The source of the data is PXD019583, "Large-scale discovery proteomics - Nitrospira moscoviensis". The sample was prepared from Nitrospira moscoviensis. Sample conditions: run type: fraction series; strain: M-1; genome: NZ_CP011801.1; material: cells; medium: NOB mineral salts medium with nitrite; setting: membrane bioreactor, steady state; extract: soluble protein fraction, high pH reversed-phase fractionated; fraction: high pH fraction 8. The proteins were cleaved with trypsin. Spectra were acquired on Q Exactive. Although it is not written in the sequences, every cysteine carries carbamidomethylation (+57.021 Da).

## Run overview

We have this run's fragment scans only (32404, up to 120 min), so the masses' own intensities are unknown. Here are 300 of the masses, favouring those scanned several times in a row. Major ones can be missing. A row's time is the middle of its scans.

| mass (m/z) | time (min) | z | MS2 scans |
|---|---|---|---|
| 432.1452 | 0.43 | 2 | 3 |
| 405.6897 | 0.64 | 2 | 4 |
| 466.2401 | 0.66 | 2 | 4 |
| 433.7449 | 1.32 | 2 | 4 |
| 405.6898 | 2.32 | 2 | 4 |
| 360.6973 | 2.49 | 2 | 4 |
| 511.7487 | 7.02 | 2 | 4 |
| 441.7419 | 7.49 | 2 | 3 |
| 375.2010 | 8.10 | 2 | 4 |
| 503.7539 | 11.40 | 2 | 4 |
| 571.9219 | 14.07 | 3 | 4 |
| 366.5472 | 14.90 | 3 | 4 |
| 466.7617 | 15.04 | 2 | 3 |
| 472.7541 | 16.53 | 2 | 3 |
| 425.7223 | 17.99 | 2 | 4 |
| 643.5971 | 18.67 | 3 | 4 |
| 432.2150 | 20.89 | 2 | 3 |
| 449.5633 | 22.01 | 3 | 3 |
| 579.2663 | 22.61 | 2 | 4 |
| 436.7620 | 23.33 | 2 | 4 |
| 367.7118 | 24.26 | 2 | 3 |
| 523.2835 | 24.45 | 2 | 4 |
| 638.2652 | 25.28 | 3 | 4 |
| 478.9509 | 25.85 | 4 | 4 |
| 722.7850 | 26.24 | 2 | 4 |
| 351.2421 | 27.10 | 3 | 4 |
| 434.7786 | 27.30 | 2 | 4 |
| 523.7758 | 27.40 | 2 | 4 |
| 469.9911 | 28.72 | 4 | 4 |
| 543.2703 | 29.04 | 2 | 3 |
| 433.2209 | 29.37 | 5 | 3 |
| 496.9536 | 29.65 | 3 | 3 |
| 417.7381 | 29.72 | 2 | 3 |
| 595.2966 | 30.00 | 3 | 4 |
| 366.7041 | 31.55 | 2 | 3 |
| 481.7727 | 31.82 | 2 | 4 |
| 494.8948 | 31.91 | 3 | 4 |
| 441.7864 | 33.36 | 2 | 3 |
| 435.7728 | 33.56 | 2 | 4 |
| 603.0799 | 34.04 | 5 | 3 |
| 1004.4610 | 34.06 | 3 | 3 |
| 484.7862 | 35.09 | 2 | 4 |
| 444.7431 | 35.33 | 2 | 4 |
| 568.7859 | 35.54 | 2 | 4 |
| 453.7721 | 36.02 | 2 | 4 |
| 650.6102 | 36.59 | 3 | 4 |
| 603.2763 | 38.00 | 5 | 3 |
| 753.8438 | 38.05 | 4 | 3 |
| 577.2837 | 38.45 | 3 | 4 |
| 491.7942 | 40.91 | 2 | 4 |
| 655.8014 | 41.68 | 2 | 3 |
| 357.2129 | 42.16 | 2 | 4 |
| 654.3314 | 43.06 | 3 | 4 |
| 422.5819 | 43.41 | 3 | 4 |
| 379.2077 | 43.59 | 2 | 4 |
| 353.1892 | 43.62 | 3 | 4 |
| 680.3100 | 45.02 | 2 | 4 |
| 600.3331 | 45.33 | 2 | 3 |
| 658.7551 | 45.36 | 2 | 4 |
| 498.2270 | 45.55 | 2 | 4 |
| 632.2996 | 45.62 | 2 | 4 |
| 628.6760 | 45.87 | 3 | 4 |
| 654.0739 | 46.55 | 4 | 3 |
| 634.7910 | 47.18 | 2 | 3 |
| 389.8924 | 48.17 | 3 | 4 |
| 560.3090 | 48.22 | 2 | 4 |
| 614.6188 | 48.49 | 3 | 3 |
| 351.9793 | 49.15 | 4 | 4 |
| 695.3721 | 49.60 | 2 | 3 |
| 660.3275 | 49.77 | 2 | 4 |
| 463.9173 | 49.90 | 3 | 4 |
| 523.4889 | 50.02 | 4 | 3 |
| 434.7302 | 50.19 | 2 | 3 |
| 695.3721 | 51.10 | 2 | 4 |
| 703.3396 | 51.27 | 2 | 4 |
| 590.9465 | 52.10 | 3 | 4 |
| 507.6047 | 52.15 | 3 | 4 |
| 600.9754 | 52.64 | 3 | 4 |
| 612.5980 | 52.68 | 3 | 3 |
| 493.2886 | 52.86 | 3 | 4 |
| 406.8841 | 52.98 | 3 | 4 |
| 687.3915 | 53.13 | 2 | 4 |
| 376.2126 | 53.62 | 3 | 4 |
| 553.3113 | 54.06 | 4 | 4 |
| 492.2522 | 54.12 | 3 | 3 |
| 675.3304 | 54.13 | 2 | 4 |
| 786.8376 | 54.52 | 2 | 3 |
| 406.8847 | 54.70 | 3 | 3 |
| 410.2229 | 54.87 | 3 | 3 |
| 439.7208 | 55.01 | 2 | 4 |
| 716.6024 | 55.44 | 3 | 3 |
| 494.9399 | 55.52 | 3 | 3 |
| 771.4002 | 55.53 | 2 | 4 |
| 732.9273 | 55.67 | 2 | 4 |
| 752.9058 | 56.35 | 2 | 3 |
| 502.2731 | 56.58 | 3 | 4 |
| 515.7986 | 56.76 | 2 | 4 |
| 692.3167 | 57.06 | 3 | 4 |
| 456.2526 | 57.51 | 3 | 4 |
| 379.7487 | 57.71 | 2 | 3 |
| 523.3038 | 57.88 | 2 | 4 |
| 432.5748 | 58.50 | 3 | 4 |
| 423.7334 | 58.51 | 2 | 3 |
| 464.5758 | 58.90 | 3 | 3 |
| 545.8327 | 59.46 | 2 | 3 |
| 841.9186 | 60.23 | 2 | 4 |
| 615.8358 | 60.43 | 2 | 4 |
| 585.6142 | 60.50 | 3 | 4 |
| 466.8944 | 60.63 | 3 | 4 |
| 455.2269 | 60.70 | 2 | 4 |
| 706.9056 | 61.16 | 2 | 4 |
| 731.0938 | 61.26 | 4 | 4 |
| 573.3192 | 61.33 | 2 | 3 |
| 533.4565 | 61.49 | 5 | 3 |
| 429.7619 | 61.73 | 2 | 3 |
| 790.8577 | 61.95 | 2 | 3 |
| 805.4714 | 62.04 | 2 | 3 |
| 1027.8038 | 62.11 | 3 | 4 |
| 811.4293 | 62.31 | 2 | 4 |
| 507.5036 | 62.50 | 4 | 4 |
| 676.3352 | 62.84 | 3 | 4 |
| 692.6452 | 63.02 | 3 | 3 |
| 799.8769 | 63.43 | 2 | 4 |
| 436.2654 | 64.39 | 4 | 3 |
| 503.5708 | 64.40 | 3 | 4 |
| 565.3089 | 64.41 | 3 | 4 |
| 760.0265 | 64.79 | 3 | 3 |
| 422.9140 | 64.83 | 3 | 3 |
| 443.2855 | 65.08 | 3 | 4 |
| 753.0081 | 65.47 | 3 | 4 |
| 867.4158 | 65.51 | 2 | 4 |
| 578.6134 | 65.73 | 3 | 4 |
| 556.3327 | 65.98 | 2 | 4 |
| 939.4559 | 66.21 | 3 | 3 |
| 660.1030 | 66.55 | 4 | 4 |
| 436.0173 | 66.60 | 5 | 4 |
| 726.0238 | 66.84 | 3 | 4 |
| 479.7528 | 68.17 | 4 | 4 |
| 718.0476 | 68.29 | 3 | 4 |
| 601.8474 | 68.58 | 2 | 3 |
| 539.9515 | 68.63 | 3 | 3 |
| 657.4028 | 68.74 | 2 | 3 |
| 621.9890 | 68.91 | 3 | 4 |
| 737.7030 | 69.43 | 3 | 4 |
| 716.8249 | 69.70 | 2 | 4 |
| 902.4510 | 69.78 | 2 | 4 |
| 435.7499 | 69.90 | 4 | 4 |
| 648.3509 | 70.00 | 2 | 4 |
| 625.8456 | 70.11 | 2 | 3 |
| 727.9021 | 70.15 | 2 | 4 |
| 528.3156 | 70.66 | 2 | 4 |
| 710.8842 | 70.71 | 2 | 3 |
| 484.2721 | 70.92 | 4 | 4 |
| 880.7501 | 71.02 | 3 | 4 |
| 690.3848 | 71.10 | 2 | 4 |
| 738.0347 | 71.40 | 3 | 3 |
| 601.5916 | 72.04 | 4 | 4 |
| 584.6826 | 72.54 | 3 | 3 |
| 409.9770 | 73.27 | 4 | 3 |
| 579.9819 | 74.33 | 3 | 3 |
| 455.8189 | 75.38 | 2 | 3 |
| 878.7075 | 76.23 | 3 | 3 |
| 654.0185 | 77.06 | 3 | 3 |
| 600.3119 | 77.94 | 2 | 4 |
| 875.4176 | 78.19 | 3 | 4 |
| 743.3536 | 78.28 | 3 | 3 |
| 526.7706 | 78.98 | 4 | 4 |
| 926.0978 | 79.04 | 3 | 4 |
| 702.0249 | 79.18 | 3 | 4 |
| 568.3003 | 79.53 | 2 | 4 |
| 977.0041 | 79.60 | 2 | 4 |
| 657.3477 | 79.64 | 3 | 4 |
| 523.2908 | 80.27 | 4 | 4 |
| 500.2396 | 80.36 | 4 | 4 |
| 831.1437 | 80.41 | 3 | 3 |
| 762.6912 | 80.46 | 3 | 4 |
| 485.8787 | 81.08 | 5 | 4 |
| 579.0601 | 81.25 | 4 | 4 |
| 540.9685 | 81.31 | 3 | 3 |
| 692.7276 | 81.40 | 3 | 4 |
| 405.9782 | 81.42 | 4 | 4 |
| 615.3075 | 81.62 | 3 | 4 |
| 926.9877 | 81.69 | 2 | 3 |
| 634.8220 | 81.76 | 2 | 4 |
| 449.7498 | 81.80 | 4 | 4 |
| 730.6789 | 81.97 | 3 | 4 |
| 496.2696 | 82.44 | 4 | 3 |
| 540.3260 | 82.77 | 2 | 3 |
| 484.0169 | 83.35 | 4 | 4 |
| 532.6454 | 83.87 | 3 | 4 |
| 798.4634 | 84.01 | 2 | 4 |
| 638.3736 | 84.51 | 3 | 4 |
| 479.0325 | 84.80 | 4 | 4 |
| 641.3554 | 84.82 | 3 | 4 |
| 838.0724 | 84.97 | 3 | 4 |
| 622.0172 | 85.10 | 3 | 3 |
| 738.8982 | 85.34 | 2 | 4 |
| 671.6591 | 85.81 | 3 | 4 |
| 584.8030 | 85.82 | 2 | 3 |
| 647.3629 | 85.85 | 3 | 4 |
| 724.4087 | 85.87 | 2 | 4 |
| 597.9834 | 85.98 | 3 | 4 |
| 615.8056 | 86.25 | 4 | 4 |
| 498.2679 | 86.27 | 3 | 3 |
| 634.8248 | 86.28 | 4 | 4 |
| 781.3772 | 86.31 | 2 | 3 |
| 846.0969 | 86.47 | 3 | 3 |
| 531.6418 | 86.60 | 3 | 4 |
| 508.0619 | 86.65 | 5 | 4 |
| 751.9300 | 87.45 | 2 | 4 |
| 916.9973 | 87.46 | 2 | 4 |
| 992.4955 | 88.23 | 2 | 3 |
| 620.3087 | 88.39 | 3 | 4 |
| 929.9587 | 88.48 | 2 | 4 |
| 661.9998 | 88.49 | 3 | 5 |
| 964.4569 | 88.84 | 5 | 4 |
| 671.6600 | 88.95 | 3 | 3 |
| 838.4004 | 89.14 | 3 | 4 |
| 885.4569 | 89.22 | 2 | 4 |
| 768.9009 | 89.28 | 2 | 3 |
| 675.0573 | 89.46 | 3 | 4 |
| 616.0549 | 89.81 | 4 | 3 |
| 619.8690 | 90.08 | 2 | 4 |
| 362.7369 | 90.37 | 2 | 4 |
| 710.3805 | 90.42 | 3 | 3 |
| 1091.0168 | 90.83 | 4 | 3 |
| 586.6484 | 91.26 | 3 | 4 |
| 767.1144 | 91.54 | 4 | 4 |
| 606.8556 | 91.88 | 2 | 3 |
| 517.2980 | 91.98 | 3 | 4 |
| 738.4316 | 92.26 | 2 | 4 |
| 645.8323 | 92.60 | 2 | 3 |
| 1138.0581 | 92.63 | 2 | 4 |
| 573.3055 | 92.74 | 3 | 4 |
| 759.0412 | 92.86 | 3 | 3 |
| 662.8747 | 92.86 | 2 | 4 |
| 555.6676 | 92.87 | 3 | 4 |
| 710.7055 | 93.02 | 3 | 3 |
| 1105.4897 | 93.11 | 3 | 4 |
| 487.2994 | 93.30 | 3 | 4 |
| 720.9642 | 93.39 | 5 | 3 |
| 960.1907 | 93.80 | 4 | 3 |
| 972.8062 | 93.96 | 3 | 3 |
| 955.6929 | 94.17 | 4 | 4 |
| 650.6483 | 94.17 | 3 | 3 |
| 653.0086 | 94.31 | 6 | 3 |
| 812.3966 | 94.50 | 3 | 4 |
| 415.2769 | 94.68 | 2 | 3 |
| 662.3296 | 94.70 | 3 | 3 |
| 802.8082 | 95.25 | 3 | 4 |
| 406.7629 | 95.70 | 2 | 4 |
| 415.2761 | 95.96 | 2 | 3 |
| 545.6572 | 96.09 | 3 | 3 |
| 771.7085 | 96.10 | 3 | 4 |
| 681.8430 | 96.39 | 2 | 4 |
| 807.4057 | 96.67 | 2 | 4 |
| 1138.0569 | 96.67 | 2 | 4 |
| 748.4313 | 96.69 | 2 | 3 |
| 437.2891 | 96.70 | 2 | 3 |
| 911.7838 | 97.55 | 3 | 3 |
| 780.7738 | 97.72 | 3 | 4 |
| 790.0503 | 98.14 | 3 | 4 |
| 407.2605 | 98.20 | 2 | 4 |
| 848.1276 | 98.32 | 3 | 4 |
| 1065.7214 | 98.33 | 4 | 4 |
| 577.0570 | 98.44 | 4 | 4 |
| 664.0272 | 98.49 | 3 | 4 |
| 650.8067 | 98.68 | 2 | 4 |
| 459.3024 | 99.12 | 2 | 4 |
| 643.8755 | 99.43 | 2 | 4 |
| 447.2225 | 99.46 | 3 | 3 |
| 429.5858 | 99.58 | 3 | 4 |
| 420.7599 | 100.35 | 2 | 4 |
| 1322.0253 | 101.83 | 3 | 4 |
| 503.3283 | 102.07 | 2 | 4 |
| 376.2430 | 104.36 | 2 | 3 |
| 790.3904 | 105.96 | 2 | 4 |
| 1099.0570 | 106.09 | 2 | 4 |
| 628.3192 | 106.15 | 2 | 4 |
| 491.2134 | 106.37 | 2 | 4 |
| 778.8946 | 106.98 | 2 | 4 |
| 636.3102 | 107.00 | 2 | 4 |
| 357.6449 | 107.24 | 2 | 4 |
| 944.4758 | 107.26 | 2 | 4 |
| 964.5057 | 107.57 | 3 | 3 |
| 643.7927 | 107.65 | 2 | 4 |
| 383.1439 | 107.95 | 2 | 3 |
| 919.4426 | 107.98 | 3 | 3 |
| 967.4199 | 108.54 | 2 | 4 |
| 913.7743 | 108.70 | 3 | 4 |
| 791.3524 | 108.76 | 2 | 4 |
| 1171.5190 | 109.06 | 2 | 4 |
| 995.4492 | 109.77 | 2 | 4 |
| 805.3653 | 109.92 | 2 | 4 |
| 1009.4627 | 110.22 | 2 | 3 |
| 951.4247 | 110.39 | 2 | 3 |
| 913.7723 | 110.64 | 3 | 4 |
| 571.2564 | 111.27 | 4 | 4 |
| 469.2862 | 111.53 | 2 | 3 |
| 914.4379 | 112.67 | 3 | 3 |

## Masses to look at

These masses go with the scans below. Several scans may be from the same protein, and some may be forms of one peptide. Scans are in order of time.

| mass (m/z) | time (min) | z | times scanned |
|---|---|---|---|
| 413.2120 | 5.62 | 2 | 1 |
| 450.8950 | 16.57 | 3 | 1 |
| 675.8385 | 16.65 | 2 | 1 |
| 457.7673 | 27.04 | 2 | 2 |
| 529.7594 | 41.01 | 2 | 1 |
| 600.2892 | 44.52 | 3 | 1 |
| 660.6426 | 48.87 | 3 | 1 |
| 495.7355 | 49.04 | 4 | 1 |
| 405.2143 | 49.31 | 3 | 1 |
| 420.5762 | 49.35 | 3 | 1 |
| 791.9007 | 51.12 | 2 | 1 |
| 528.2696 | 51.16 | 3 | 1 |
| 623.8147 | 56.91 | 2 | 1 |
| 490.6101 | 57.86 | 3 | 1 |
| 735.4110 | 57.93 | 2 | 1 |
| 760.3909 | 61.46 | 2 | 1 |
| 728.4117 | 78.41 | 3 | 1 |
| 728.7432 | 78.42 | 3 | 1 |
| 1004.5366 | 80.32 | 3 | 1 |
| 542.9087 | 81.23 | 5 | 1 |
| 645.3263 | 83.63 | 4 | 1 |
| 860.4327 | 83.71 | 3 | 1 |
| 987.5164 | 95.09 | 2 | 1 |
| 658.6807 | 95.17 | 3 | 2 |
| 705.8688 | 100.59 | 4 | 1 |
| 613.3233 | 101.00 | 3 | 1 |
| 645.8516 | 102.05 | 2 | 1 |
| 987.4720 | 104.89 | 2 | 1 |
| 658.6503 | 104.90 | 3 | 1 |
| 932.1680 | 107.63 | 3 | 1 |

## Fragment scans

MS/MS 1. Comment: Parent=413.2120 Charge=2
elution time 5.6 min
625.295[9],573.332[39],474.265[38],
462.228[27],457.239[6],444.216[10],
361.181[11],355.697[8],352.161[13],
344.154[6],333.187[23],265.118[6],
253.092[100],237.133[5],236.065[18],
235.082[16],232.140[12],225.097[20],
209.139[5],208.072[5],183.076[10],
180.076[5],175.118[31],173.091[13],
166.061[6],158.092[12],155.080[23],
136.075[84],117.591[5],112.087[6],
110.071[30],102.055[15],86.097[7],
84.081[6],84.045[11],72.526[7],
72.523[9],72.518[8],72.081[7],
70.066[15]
Call: DHVLGER (very high)
Protein: Uncharacterized protein (NITMOv2_3875, A0A0K2GI12)
Matched peaks:
- V immonium, 72.08
- E-H2O immonium, 84.05
- L/I immonium, 86.10
- E immonium, 102.06
- H immonium, 110.07
- R-NH3 immonium, 112.09
- y1-NH3, 158.09
- y1, 175.12
- internal-HV-CO, 209.14
- a2, 225.10
- b2-H2O, 235.08
- internal-HV, 237.13
- b2, 253.09
- y3-NH3, 344.15
- b3, 352.16
- y6++, 355.70
- y3, 361.18
- y4-NH3, 457.24
- y4, 474.27
- y5, 573.33

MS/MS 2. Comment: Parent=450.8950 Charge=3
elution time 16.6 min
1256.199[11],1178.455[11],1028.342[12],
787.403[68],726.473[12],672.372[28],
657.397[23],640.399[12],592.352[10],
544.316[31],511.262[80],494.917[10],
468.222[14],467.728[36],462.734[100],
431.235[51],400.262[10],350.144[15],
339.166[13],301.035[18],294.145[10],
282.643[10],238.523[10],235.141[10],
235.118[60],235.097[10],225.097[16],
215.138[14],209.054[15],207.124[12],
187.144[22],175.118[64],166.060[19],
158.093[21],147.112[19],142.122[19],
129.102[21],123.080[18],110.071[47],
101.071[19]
Call: ITDPHDQQQLR (very high)
Protein: Putative (Glutamate-ammonia-ligase) adenylyltransferase, subunit A (Modular protein) (NITMOv2_1289, A0A0K2GAU2)
Matched peaks:
- Q immonium, 101.07
- H immonium, 110.07
- y1-NH3, 158.09
- y1, 175.12
- a2, 187.14
- internal-PH-CO, 207.12
- b2, 215.14
- internal-PH, 235.12
- b5++, 282.64
- internal-DPH, 350.14
- y7++, 462.73
- b8++, 468.22
- y8++, 511.26
- y4, 544.32
- y5, 672.37
- y6, 787.40

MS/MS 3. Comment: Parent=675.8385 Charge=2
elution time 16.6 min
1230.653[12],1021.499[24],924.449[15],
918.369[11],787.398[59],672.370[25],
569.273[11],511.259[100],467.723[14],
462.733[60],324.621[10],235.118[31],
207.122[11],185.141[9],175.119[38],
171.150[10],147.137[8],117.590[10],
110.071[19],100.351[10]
Same neutral mass as scan 2, at another charge and at about the same time. Recurring here: that scan's y1, y5, y6, y7++ and y8++.
Call: ITDPHDQQQLR (very high)
Protein: Putative (Glutamate-ammonia-ligase) adenylyltransferase, subunit A (Modular protein) (NITMOv2_1289, A0A0K2GAU2)
Matched peaks:
- H immonium, 110.07
- y1, 175.12
- internal-PH-CO, 207.12
- internal-PH, 235.12
- y7++, 462.73
- y8++, 511.26
- y5, 672.37
- y6, 787.40
- b8-NH3, 918.37
- y7, 924.45
- y8, 1021.50

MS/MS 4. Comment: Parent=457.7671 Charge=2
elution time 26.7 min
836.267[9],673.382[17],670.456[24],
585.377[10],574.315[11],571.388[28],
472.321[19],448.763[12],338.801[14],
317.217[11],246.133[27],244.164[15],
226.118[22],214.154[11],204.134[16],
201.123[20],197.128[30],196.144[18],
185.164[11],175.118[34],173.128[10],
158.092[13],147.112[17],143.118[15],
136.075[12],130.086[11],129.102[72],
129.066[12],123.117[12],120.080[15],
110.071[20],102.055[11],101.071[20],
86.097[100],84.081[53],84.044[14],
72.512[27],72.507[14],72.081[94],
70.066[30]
Call: QLVEQLGK (very high)
Protein: Putative (Glutamate-ammonia-ligase) adenylyltransferase, subunit A (Modular protein) (NITMOv2_1289, A0A0K2GAU2)
Matched peaks:
- V immonium, 72.08
- E-H2O immonium, 84.04
- K-NH3 immonium, 84.08
- L/I immonium, 86.10
- a1, 101.07
- E immonium, 102.06
- y1-H2O, 129.10
- y1-NH3, 130.09
- y1, 147.11
- y2, 204.13
- a2, 214.15
- y3, 317.22
- p-H2O++, 448.76
- y5, 574.32
- y6, 673.38

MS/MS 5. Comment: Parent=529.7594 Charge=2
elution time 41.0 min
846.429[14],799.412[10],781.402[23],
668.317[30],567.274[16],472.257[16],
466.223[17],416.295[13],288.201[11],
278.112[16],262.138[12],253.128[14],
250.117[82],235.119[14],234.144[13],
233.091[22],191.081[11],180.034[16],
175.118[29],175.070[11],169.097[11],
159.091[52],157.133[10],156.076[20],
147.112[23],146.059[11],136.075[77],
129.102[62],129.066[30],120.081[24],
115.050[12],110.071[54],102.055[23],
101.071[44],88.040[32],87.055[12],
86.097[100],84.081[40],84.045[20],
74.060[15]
Call: NYITTGFDK (very high)
Protein: DUF5069 domain-containing protein (NITMOv2_3723, A0A0K2GGM7)
Matched peaks:
- T immonium, 74.06
- K-NH3 immonium, 84.08
- L/I immonium, 86.10
- a1, 87.06
- D immonium, 88.04
- F immonium, 120.08
- y1-H2O, 129.10
- Y immonium, 136.08
- y1, 147.11
- a2, 250.12
- y2, 262.14
- b2, 278.11
- y4, 466.22
- y5, 567.27
- y6, 668.32
- y7, 781.40

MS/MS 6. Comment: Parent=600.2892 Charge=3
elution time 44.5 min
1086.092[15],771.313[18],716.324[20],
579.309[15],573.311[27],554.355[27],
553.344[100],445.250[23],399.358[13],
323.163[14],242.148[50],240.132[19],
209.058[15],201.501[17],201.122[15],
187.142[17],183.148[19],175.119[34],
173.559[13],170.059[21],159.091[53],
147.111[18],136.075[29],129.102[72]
Call: no confident match

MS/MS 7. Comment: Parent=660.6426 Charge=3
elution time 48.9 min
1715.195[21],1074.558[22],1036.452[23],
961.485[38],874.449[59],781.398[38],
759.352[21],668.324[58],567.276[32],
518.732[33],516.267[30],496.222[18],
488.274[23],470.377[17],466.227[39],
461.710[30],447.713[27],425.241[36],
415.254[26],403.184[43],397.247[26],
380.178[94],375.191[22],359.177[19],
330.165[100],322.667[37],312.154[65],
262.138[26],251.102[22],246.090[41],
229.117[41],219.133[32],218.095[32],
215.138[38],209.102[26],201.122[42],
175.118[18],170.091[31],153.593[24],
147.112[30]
Compared with scan 5, the neutral mass is about 921.40 Da heavier. The peaks in common include scan 5's y1, y2, y4, y5, y6 and y7.
Call: HAGHIQDYNYITTGFDK (very high)
Protein: DUF5069 domain-containing protein (NITMOv2_3723, A0A0K2GGM7)
Matched peaks:
- y1, 147.11
- b2, 209.10
- internal-IT, 215.14
- y2, 262.14
- b6++, 322.67
- b7++, 380.18
- b4, 403.18
- b8++, 461.71
- y4, 466.23
- a5, 488.27
- b5, 516.27
- b9++, 518.73
- y5, 567.28
- y6, 668.32
- b7, 759.35
- y7, 781.40
- b9, 1036.45

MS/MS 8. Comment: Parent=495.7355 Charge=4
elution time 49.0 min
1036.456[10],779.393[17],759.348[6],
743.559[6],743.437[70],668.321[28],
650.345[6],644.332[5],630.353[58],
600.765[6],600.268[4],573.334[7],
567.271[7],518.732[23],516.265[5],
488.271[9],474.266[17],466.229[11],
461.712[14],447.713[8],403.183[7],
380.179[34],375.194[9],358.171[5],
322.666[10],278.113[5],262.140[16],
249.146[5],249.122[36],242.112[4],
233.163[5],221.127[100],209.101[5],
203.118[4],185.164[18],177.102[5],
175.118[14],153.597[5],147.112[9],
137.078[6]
The same neutral mass as scan 7, at another charge and at about the same time. Recurring here: that scan's b8++, b9, b9++, y1, y2, y4, y5 and y6.
Call: HAGHIQDYNYITTGFDK (very high)
Protein: DUF5069 domain-containing protein (NITMOv2_3723, A0A0K2GGM7)
Matched peaks:
- y1, 147.11
- b2, 209.10
- y2, 262.14
- b6++, 322.67
- b7++, 380.18
- b4, 403.18
- b8++, 461.71
- y4, 466.23
- a5, 488.27
- b5, 516.27
- b9++, 518.73
- y5, 567.27
- b10++, 600.27
- b10++ iso1, 600.77
- b6, 644.33
- y6, 668.32
- b7, 759.35
- b9, 1036.46

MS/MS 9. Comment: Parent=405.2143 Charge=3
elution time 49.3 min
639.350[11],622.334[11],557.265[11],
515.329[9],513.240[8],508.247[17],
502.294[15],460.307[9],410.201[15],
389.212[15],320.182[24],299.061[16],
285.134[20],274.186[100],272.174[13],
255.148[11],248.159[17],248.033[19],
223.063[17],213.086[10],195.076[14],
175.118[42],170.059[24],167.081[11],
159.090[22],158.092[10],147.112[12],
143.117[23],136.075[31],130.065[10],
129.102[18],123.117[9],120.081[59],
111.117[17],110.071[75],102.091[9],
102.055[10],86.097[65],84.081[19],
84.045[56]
Call: QEGIFHIDVR (very high)
Protein: Putative (Glutamate-ammonia-ligase) adenylyltransferase, subunit A (Modular protein) (NITMOv2_1289, A0A0K2GAU2)
Matched peaks:
- E-H2O immonium, 84.05
- L/I immonium, 86.10
- E immonium, 102.06
- H immonium, 110.07
- F immonium, 120.08
- y1-NH3, 158.09
- y1, 175.12
- y2, 274.19
- internal-FH, 285.13
- y5++, 320.18
- y3, 389.21
- b4-H2O, 410.20
- y4, 502.29
- internal-FHID, 513.24
- b5-H2O, 557.27
- y5-NH3, 622.33
- y5, 639.35

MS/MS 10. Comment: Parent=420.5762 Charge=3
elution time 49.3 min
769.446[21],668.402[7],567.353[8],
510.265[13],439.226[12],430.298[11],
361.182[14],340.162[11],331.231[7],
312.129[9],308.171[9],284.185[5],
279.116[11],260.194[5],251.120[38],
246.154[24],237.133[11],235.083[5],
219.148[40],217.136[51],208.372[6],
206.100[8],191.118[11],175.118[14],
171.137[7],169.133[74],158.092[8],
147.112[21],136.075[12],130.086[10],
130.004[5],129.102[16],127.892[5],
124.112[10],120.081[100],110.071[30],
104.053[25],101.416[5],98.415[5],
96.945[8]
Call: IMFVTTHVAIK (very high)
Protein: 4-hydroxythreonine-4-phosphate dehydrogenase (pdxA, A0A0K2G7I5)
Matched peaks:
- M immonium, 104.05
- H immonium, 110.07
- F immonium, 120.08
- y1-H2O, 129.10
- y1-NH3, 130.09
- y1, 147.11
- a2, 217.14
- internal-HV, 237.13
- internal-MF-CO, 251.12
- y2, 260.19
- internal-MF, 279.12
- y5++, 284.19
- internal-HVA, 308.17
- y3, 331.23
- y4, 430.30
- internal-VTTH, 439.23
- y5, 567.35
- y6, 668.40
- y7, 769.45

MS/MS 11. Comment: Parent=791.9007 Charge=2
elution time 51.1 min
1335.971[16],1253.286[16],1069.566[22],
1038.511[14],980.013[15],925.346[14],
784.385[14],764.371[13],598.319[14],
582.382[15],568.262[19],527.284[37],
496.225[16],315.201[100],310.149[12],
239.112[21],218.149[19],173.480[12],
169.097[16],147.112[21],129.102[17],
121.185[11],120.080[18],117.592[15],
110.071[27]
Call: QFTHALTWAPDPAK (very high)
Protein: Putative (Glutamate-ammonia-ligase) adenylyltransferase, subunit A (Modular protein) (NITMOv2_1289, A0A0K2GAU2)
Matched peaks:
- H immonium, 110.07
- F immonium, 120.08
- y1-H2O, 129.10
- y1, 147.11
- internal-AP, 169.10
- y2, 218.15
- internal-TH, 239.11
- internal-THA, 310.15
- y3, 315.20
- b4-H2O, 496.23
- y5, 527.28
- y6, 598.32
- y7, 784.39
- b9-H2O, 1038.51
- y10, 1069.57

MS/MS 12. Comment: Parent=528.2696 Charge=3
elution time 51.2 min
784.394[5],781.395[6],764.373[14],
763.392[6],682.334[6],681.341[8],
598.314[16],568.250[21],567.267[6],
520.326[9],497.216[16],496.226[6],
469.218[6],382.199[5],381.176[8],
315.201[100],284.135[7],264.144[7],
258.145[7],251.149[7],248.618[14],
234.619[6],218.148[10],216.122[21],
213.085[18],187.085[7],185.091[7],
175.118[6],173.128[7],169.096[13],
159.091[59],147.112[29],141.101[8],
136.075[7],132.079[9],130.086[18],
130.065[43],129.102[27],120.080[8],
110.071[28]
The same neutral mass as scan 11, at another charge and at about the same time. Recurring here: that scan's y1, y2, y3, y6 and y7.
Call: QFTHALTWAPDPAK (high)
Protein: Putative (Glutamate-ammonia-ligase) adenylyltransferase, subunit A (Modular protein) (NITMOv2_1289, A0A0K2GAU2)
Matched peaks:
- H immonium, 110.07
- F immonium, 120.08
- y1-H2O, 129.10
- y1-NH3, 130.09
- internal-AP-CO, 141.10
- y1, 147.11
- W immonium, 159.09
- internal-AP, 169.10
- internal-PD-CO, 185.09
- internal-PD, 213.09
- y2, 218.15
- b4-H2O++, 248.62
- y5++, 264.14
- b5-H2O++, 284.14
- y3, 315.20
- internal-APDP, 381.18
- b4-H2O, 496.23
- b4-NH3, 497.22
- b5-H2O, 567.27
- b5-NH3, 568.25
- y6, 598.31
- b6-NH3, 681.34
- b7-H2O, 781.40
- y7, 784.39

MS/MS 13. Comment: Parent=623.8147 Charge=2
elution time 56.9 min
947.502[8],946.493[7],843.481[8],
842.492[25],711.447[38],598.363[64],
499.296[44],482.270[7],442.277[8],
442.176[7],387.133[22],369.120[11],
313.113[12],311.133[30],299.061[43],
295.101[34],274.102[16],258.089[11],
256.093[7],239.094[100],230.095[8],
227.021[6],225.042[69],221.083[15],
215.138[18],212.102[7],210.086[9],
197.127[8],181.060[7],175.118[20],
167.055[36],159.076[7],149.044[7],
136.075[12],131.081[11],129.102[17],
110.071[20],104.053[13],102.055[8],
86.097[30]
Call: ESGMMIVGGPLR (very high)
Protein: 4-hydroxythreonine-4-phosphate dehydrogenase (pdxA, A0A0K2G7I5)
Matched peaks:
- L/I immonium, 86.10
- a1, 102.06
- M immonium, 104.05
- y1, 175.12
- internal-GGP, 212.10
- b3-H2O, 256.09
- b3, 274.10
- b4-H2O, 387.13
- y4, 442.28
- y5-NH3, 482.27
- y5, 499.30
- y6, 598.36
- y7, 711.45
- y8, 842.49

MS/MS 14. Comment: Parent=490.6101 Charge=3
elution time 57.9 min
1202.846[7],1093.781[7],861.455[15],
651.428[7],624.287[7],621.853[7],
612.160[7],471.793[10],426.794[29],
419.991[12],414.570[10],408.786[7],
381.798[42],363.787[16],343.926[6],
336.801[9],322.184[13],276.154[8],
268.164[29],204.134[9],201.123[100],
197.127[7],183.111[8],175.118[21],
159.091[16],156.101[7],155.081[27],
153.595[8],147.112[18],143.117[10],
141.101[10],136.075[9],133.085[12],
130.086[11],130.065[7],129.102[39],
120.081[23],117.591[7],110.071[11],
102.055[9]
Call: DLPGLLTQDKIEK (high)
Protein: 4-hydroxythreonine-4-phosphate dehydrogenase (pdxA, A0A0K2G7I5)
Matched peaks:
- E immonium, 102.06
- y1-H2O, 129.10
- y1-NH3, 130.09
- y1, 147.11
- a2, 201.12
- internal-LPG, 268.16
- y2, 276.15
- y7, 861.46

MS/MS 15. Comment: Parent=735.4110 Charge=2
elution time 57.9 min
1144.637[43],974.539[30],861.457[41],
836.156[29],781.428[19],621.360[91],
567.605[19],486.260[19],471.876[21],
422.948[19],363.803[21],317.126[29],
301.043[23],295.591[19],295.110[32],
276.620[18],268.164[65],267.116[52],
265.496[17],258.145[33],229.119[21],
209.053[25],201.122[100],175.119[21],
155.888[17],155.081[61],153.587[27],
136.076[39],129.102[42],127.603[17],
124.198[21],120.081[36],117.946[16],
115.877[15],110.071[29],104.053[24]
Call: DLPGLLTQDKIEK (high)
Protein: 4-hydroxythreonine-4-phosphate dehydrogenase (pdxA, A0A0K2G7I5)
Matched peaks:
- y1-H2O, 129.10
- a2, 201.12
- b2, 229.12
- y2-H2O, 258.15
- internal-LPG, 268.16
- y11++, 621.36
- y7, 861.46
- y8, 974.54
- y10, 1144.64

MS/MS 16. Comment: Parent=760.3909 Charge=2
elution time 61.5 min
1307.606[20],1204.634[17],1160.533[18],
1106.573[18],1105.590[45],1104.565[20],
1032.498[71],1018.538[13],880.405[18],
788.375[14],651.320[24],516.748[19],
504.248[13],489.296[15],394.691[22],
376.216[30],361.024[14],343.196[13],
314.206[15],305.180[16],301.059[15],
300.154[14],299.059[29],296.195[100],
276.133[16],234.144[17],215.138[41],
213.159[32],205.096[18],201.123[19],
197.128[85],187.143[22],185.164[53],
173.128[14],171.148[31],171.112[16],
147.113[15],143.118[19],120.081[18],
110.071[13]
Call: VIFGAPFHFNQSR (high)
Protein: Uncharacterized protein (NITMOv2_3875, A0A0K2GI12)
Matched peaks:
- H immonium, 110.07
- F immonium, 120.08
- a2, 185.16
- b2, 213.16
- internal-FGA, 276.13
- y6++, 394.69
- y4, 504.25
- y8++, 516.75
- y5, 651.32
- y6, 788.38
- y8, 1032.50
- y10, 1160.53
- y11, 1307.61

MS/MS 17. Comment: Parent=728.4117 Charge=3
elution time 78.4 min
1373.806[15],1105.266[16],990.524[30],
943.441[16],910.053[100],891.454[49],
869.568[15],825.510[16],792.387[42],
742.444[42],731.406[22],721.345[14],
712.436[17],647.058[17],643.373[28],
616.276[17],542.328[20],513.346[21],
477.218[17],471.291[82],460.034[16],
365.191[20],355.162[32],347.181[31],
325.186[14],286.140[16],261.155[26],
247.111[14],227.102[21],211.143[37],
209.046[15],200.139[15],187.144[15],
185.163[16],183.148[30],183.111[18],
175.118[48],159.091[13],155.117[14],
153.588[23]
Call: KAVTLAQLGCIDGIVTAPINK isolated at M+1 (high)
Protein: 4-hydroxythreonine-4-phosphate dehydrogenase (pdxA, A0A0K2G7I5)
Matched peaks:
- b2-NH3, 183.11
- b2, 200.14
- y2, 261.16
- internal-IDG, 286.14
- internal-PIN, 325.19
- y4, 471.29
- y5, 542.33
- y6, 643.37
- b7, 712.44
- y7, 742.44
- b8, 825.51

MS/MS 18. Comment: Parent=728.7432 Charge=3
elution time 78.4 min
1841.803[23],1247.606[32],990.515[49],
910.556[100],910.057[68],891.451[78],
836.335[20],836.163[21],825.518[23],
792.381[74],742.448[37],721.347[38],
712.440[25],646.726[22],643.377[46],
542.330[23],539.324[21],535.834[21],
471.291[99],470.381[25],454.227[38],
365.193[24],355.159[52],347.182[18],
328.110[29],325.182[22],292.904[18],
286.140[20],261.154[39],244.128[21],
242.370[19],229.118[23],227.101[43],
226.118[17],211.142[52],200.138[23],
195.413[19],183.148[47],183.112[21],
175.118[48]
Call: KAVTLAQLGCIDGIVTAPINK isolated at M+2 (high)
Protein: 4-hydroxythreonine-4-phosphate dehydrogenase (pdxA, A0A0K2G7I5)
Matched peaks:
- b2-NH3, 183.11
- b2, 200.14
- y2-NH3, 244.13
- y2, 261.15
- internal-IDG, 286.14
- y4, 471.29
- y5, 542.33
- y6, 643.38
- b7, 712.44
- y7, 742.45
- b8, 825.52

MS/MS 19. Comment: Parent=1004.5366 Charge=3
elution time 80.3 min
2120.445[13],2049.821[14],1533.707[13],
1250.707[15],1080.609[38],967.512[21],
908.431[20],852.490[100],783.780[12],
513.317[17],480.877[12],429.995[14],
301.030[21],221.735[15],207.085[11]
Call: AVPVKDHEAMPLSQGTVAVLDPLEAPLGR isolated at M+1 (low)
Protein: 4-hydroxythreonine-4-phosphate dehydrogenase (pdxA, A0A0K2G7I5), if the peptide is right
Matched peaks:
- y5, 513.32
- y8, 852.49
- y9, 967.51
- y10, 1080.61
- y12, 1250.71

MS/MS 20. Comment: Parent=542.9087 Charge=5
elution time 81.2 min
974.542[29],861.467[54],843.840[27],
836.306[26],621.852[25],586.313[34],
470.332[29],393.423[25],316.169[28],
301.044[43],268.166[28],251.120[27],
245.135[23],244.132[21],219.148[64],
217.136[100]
Call: IMFVTTHVAIKDLPGLLTQDKIEK (low)
Protein: 4-hydroxythreonine-4-phosphate dehydrogenase (pdxA, A0A0K2G7I5), if the peptide is right
Matched peaks:
- a2, 217.14
- b2, 245.14
- internal-LPG, 268.17
- y7, 861.47
- y8, 974.54

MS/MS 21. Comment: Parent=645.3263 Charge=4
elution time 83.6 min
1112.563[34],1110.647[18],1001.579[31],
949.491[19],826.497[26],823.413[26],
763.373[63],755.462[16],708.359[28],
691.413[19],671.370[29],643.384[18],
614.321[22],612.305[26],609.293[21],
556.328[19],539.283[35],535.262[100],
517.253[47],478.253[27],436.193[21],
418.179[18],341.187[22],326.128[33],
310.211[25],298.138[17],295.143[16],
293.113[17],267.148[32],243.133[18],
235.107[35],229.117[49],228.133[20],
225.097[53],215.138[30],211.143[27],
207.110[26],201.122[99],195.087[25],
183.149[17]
Call: HSPGGVIDIEYAVQYLQVMHGHK (high)
Protein: Putative (Glutamate-ammonia-ligase) adenylyltransferase, subunit A (Modular protein) (NITMOv2_1289, A0A0K2GAU2)
Matched peaks:
- internal-HG, 195.09
- internal-ID-CO, 201.12
- internal-YA-CO, 207.11
- internal-IE-CO, 215.14
- b2, 225.10
- internal-VQ, 228.13
- internal-ID, 229.12
- internal-YA, 235.11
- internal-IE, 243.13
- y2-NH3, 267.15
- internal-EY, 293.11
- internal-MHG, 326.13
- b5-H2O, 418.18
- b5, 436.19
- y4, 478.25
- b6-H2O, 517.25
- b6, 535.26
- internal-PGGVID, 539.28
- y5, 609.29
- y10-NH3++, 612.31
- y6, 708.36
- b8, 763.37
- y8, 949.49
- y9, 1112.56

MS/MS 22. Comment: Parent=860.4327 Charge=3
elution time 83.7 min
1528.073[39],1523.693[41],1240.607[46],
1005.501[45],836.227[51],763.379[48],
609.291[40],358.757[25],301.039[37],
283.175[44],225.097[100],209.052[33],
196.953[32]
Call: HSPGGVIDIEYAVQYLQVMHGHK isolated at M+1 (low)
Protein: Putative (Glutamate-ammonia-ligase) adenylyltransferase, subunit A (Modular protein) (NITMOv2_1289, A0A0K2GAU2), if the peptide is right
Matched peaks:
- b2, 225.10
- y5, 609.29
- b8, 763.38
- b10, 1005.50
- y10, 1240.61

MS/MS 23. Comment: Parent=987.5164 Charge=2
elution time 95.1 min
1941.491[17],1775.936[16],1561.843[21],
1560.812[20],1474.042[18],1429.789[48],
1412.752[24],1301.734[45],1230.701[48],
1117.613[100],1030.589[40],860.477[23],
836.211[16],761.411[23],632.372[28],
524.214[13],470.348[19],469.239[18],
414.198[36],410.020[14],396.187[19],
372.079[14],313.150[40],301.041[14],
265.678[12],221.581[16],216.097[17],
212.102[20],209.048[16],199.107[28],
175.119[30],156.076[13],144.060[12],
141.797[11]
Call: TPNTMQALSGLVETGLVSR (very high)
Protein: Putative (Glutamate-ammonia-ligase) adenylyltransferase, subunit A (Modular protein) (NITMOv2_1289, A0A0K2GAU2)
Matched peaks:
- y1, 175.12
- b2, 199.11
- internal-PN, 212.10
- internal-NT, 216.10
- b3, 313.15
- b4-H2O, 396.19
- b4, 414.20
- y6, 632.37
- y7, 761.41
- y8, 860.48
- y10, 1030.59
- y11, 1117.61
- y12, 1230.70
- y13, 1301.73
- y14-NH3, 1412.75
- y14, 1429.79
- y15, 1560.81
- y17, 1775.94

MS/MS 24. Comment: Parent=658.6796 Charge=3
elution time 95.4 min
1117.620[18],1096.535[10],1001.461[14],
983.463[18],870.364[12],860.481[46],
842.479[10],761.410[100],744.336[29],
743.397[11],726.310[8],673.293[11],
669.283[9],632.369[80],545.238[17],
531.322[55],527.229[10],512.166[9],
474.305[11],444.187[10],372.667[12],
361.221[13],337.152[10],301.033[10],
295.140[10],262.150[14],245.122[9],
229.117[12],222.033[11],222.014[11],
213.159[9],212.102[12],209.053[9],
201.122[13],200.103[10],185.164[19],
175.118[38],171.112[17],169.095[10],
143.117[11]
Same neutral mass as scan 23, in a different charge state and at about the same time. Recurring here: scan 23's y1, y6, y7, y8 and y11.
Call: TPNTMQALSGLVETGLVSR (very high)
Protein: Putative (Glutamate-ammonia-ligase) adenylyltransferase, subunit A (Modular protein) (NITMOv2_1289, A0A0K2GAU2)
Matched peaks:
- a2, 171.11
- y1, 175.12
- internal-LV-CO, 185.16
- internal-QA, 200.10
- internal-LS, 201.12
- internal-PN, 212.10
- internal-LV, 213.16
- internal-VE, 229.12
- y2-NH3, 245.12
- y2, 262.15
- b3-H2O, 295.14
- y3, 361.22
- internal-PNTM, 444.19
- y4, 474.31
- b5-H2O, 527.23
- y5, 531.32
- b5, 545.24
- y6, 632.37
- b6, 673.29
- b7-H2O, 726.31
- y7-H2O, 743.40
- b7, 744.34
- y7, 761.41
- y8-H2O, 842.48
- y8, 860.48
- b10-H2O, 983.46
- b10, 1001.46
- b11-H2O, 1096.54
- y11, 1117.62

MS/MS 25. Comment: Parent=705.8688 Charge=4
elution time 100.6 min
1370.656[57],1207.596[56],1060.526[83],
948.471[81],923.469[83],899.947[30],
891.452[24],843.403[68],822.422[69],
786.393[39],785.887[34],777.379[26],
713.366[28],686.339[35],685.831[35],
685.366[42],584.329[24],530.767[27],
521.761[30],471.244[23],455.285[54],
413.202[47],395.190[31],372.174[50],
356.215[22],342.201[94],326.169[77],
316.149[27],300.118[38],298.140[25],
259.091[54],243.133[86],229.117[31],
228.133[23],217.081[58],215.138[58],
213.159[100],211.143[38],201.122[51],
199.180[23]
Call: LVELIEEVPLDSIYFHTHSYFLR (very high)
Protein: Uncharacterized protein (NITMOv2_3875, A0A0K2GI12)
Matched peaks:
- internal-SI, 201.12
- internal-PL, 211.14
- b2, 213.16
- internal-EL-CO, 215.14
- internal-VE, 229.12
- internal-EL, 243.13
- internal-EE, 259.09
- internal-LDS-H2O, 298.14
- internal-LDS, 316.15
- internal-EVP, 326.17
- b3, 342.20
- internal-ELI, 356.22
- internal-IEE, 372.17
- internal-PLDS, 413.20
- b4, 455.29
- internal-IEEV, 471.24
- y8-H2O++, 521.76
- y8++, 530.77
- y5, 685.37
- y10++, 685.83
- y12-NH3++, 777.38
- y12++, 785.89
- y12++ iso1, 786.39
- y6, 822.42
- y13++, 843.40
- y14++, 899.95
- y7, 923.47
- y15++, 948.47
- y8, 1060.53
- y9, 1207.60
- y10, 1370.66

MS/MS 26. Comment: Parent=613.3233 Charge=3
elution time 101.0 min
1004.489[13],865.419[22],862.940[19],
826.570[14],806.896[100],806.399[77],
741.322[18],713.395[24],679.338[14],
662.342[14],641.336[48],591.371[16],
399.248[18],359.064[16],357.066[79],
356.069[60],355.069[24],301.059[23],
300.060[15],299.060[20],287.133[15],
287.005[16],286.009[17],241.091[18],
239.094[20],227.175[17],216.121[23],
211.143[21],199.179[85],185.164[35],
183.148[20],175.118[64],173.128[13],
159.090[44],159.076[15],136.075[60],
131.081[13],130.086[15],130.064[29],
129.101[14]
Call: LLGASDFLWEDFLRR (high)
Protein: Putative (Glutamate-ammonia-ligase) adenylyltransferase, subunit A (Modular protein) (NITMOv2_1289, A0A0K2GAU2)
Matched peaks:
- W immonium, 159.09
- y1, 175.12
- a2, 199.18
- b2, 227.18
- y4, 591.37
- y9++, 641.34
- y13++, 806.40
- y13++ iso1, 806.90
- y14++, 862.94
- y7-NH3, 1004.49

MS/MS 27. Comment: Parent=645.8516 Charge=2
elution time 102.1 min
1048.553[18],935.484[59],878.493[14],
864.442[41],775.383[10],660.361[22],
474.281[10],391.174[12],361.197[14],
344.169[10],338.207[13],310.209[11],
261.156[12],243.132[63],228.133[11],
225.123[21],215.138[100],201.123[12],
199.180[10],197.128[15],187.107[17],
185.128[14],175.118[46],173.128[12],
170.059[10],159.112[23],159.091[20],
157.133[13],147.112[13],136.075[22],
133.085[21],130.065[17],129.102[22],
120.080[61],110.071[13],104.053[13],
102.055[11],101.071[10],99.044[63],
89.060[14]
Call: ELIAGFWLWR (very high)
Protein: YCII-related domain-containing protein (NITMOv2_0432, A0A0K2G7D6)
Matched peaks:
- a1, 102.06
- F immonium, 120.08
- internal-IA-CO, 157.13
- W immonium, 159.09
- y1, 175.12
- internal-IA, 185.13
- a2, 215.14
- b2-H2O, 225.12
- b2, 243.13
- b3-H2O, 338.21
- y2-NH3, 344.17
- y2, 361.20
- internal-GFW, 391.17
- y3, 474.28
- y4, 660.36
- y6, 864.44
- y7, 935.48

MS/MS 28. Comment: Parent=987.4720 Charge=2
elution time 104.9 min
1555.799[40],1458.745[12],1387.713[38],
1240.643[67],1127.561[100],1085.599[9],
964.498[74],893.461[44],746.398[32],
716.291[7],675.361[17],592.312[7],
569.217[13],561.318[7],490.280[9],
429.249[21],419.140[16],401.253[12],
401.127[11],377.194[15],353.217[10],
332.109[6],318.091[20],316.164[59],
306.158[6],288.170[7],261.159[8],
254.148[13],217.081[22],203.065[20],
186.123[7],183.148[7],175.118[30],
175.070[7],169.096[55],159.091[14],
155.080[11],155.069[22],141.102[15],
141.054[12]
Call: SDDTPAFLYAFANALAMR (very high)
Protein: Putative (Glutamate-ammonia-ligase) adenylyltransferase, subunit A (Modular protein) (NITMOv2_1289, A0A0K2GAU2)
Matched peaks:
- internal-PA-CO, 141.10
- internal-PA, 169.10
- a2, 175.07
- y1, 175.12
- b2, 203.07
- internal-DT, 217.08
- internal-FL, 261.16
- y2, 306.16
- internal-PAF, 316.16
- b3, 318.09
- internal-DDT, 332.11
- y3, 377.19
- b4-H2O, 401.13
- b4, 419.14
- internal-PAFL, 429.25
- y4, 490.28
- y5, 561.32
- b6-H2O, 569.22
- internal-PAFLY, 592.31
- y6, 675.36
- b7-H2O, 716.29
- y7, 746.40
- y8, 893.46
- y9, 964.50
- y10, 1127.56
- y11, 1240.64
- y12, 1387.71
- y13, 1458.75
- y14, 1555.80

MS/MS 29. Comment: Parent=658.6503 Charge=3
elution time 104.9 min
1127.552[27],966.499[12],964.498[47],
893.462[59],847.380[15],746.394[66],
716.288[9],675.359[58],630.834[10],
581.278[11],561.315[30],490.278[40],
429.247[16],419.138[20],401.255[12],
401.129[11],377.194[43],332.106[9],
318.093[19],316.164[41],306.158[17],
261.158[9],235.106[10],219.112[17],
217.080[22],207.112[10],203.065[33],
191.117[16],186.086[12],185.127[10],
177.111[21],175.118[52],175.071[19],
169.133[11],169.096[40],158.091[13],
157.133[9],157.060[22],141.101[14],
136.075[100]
Same neutral mass as scan 28, in a different charge state and at about the same time. The peaks in common include scan 28's y3, y4, y5, y6, y7, y8, y9 and y10.
Call: SDDTPAFLYAFANALAMR (very high)
Protein: Putative (Glutamate-ammonia-ligase) adenylyltransferase, subunit A (Modular protein) (NITMOv2_1289, A0A0K2GAU2)
Matched peaks:
- Y immonium, 136.08
- internal-PA-CO, 141.10
- internal-AL-CO, 157.13
- y1-NH3, 158.09
- internal-PA, 169.10
- a2, 175.07
- y1, 175.12
- internal-AL, 185.13
- internal-AN, 186.09
- internal-AF-CO, 191.12
- b2, 203.07
- internal-YA-CO, 207.11
- internal-DT, 217.08
- internal-AF, 219.11
- internal-YA, 235.11
- internal-FL, 261.16
- y2, 306.16
- internal-PAF, 316.16
- b3, 318.09
- internal-DDT, 332.11
- y3, 377.19
- b4-H2O, 401.13
- b4, 419.14
- internal-PAFL, 429.25
- y4, 490.28
- y5, 561.32
- y6, 675.36
- b7-H2O, 716.29
- y7, 746.39
- b8, 847.38
- y8, 893.46
- y9, 964.50
- y10, 1127.55

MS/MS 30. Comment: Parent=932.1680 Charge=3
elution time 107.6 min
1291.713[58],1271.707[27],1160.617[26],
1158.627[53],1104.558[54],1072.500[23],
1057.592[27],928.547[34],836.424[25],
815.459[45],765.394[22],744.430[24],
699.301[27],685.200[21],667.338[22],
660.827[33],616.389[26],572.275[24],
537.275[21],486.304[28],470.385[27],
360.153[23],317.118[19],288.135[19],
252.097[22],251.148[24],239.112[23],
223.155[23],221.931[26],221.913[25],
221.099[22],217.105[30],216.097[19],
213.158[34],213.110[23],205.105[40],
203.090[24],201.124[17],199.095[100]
Call: HIVEPATGLADFSLALTELAEVIVER isolated at M+1 (high)
Protein: Putative (Glutamate-ammonia-ligase) adenylyltransferase, subunit A (Modular protein) (NITMOv2_1289, A0A0K2GAU2)
Matched peaks:
- a2, 223.16
- b2, 251.15
- b13-H2O++, 660.83
- y6, 744.43
- y7, 815.46
- y8, 928.55
- y9, 1057.59
- b11, 1104.56
- y10, 1158.63
- y11, 1271.71

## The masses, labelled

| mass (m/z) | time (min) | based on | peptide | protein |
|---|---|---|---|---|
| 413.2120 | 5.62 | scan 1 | DHVLGER | Uncharacterized protein (A0A0K2GI12) |
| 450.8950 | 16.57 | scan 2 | ITDPHDQQQLR | Putative (Glutamate-ammonia-ligase) adenylyltransferase, subunit A (Modular protein) (A0A0K2GAU2) |
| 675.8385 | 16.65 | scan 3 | ITDPHDQQQLR | Putative (Glutamate-ammonia-ligase) adenylyltransferase, subunit A (Modular protein) (A0A0K2GAU2) |
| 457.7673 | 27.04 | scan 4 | QLVEQLGK | Putative (Glutamate-ammonia-ligase) adenylyltransferase, subunit A (Modular protein) (A0A0K2GAU2) |
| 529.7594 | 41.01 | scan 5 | NYITTGFDK | DUF5069 domain-containing protein (A0A0K2GGM7) |
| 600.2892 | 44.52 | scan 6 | not assigned | - |
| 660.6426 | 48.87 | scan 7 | HAGHIQDYNYITTGFDK | DUF5069 domain-containing protein (A0A0K2GGM7) |
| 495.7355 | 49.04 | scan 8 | HAGHIQDYNYITTGFDK | DUF5069 domain-containing protein (A0A0K2GGM7) |
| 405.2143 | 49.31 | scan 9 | QEGIFHIDVR | Putative (Glutamate-ammonia-ligase) adenylyltransferase, subunit A (Modular protein) (A0A0K2GAU2) |
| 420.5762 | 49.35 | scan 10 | IMFVTTHVAIK | pdxA |
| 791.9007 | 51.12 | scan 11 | QFTHALTWAPDPAK | Putative (Glutamate-ammonia-ligase) adenylyltransferase, subunit A (Modular protein) (A0A0K2GAU2) |
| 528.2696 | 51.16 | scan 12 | QFTHALTWAPDPAK | Putative (Glutamate-ammonia-ligase) adenylyltransferase, subunit A (Modular protein) (A0A0K2GAU2) |
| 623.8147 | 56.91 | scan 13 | ESGMMIVGGPLR | pdxA |
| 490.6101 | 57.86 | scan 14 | DLPGLLTQDKIEK | pdxA |
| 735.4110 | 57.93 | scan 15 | DLPGLLTQDKIEK | pdxA |
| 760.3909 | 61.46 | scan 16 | VIFGAPFHFNQSR | Uncharacterized protein (A0A0K2GI12) |
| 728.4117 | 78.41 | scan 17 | KAVTLAQLGCIDGIVTAPINK isolated at M+1 | pdxA |
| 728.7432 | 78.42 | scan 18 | KAVTLAQLGCIDGIVTAPINK isolated at M+2 | pdxA |
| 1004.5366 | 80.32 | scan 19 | AVPVKDHEAMPLSQGTVAVLDPLEAPLGR isolated at M+1 (uncertain) | pdxA, if the peptide is right |
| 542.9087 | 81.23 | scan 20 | IMFVTTHVAIKDLPGLLTQDKIEK (uncertain) | pdxA, if the peptide is right |
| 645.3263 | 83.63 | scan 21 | HSPGGVIDIEYAVQYLQVMHGHK | Putative (Glutamate-ammonia-ligase) adenylyltransferase, subunit A (Modular protein) (A0A0K2GAU2) |
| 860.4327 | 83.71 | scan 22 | HSPGGVIDIEYAVQYLQVMHGHK isolated at M+1 (uncertain) | Putative (Glutamate-ammonia-ligase) adenylyltransferase, subunit A (Modular protein) (A0A0K2GAU2), if the peptide is right |
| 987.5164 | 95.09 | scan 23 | TPNTMQALSGLVETGLVSR | Putative (Glutamate-ammonia-ligase) adenylyltransferase, subunit A (Modular protein) (A0A0K2GAU2) |
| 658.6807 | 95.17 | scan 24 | TPNTMQALSGLVETGLVSR | Putative (Glutamate-ammonia-ligase) adenylyltransferase, subunit A (Modular protein) (A0A0K2GAU2) |
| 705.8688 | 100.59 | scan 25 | LVELIEEVPLDSIYFHTHSYFLR | Uncharacterized protein (A0A0K2GI12) |
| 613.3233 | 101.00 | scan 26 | LLGASDFLWEDFLRR | Putative (Glutamate-ammonia-ligase) adenylyltransferase, subunit A (Modular protein) (A0A0K2GAU2) |
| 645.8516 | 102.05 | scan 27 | ELIAGFWLWR | YCII-related domain-containing protein (A0A0K2G7D6) |
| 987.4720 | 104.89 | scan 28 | SDDTPAFLYAFANALAMR | Putative (Glutamate-ammonia-ligase) adenylyltransferase, subunit A (Modular protein) (A0A0K2GAU2) |
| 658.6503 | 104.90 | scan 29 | SDDTPAFLYAFANALAMR | Putative (Glutamate-ammonia-ligase) adenylyltransferase, subunit A (Modular protein) (A0A0K2GAU2) |
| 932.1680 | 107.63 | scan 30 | HIVEPATGLADFSLALTELAEVIVER isolated at M+1 | Putative (Glutamate-ammonia-ligase) adenylyltransferase, subunit A (Modular protein) (A0A0K2GAU2) |

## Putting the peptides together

- Scans 1, 16 and 25: 3 peptides of Uncharacterized protein (NITMOv2_3875, A0A0K2GI12). These scans cover residues 30-52, 74-80 and 116-128 of its 224 residues.
- Scans 2, 3, 4, 9, 11, 12, 21, 23, 24, 26, 28, 29 and 30: 9 peptides of Putative (Glutamate-ammonia-ligase) adenylyltransferase, subunit A (Modular protein) (NITMOv2_1289, A0A0K2GAU2). These scans cover residues 183-190, 221-238, 268-278, 286-299, 339-353, 413-438, 522-531, 622-644 and 650-668 of its 751 residues. Scan 22 may belong here too.
- Scans 5, 7 and 8: 2 peptides of DUF5069 domain-containing protein (NITMOv2_3723, A0A0K2GGM7). These scans cover residues 30-46 of its 146 residues.
- Scans 10, 13, 14, 15, 17 and 18: 4 peptides of 4-hydroxythreonine-4-phosphate dehydrogenase (pdxA, A0A0K2G7I5). These scans cover residues 119-139 and 164-199 of its 350 residues. Scans 19 and 20 may belong here too.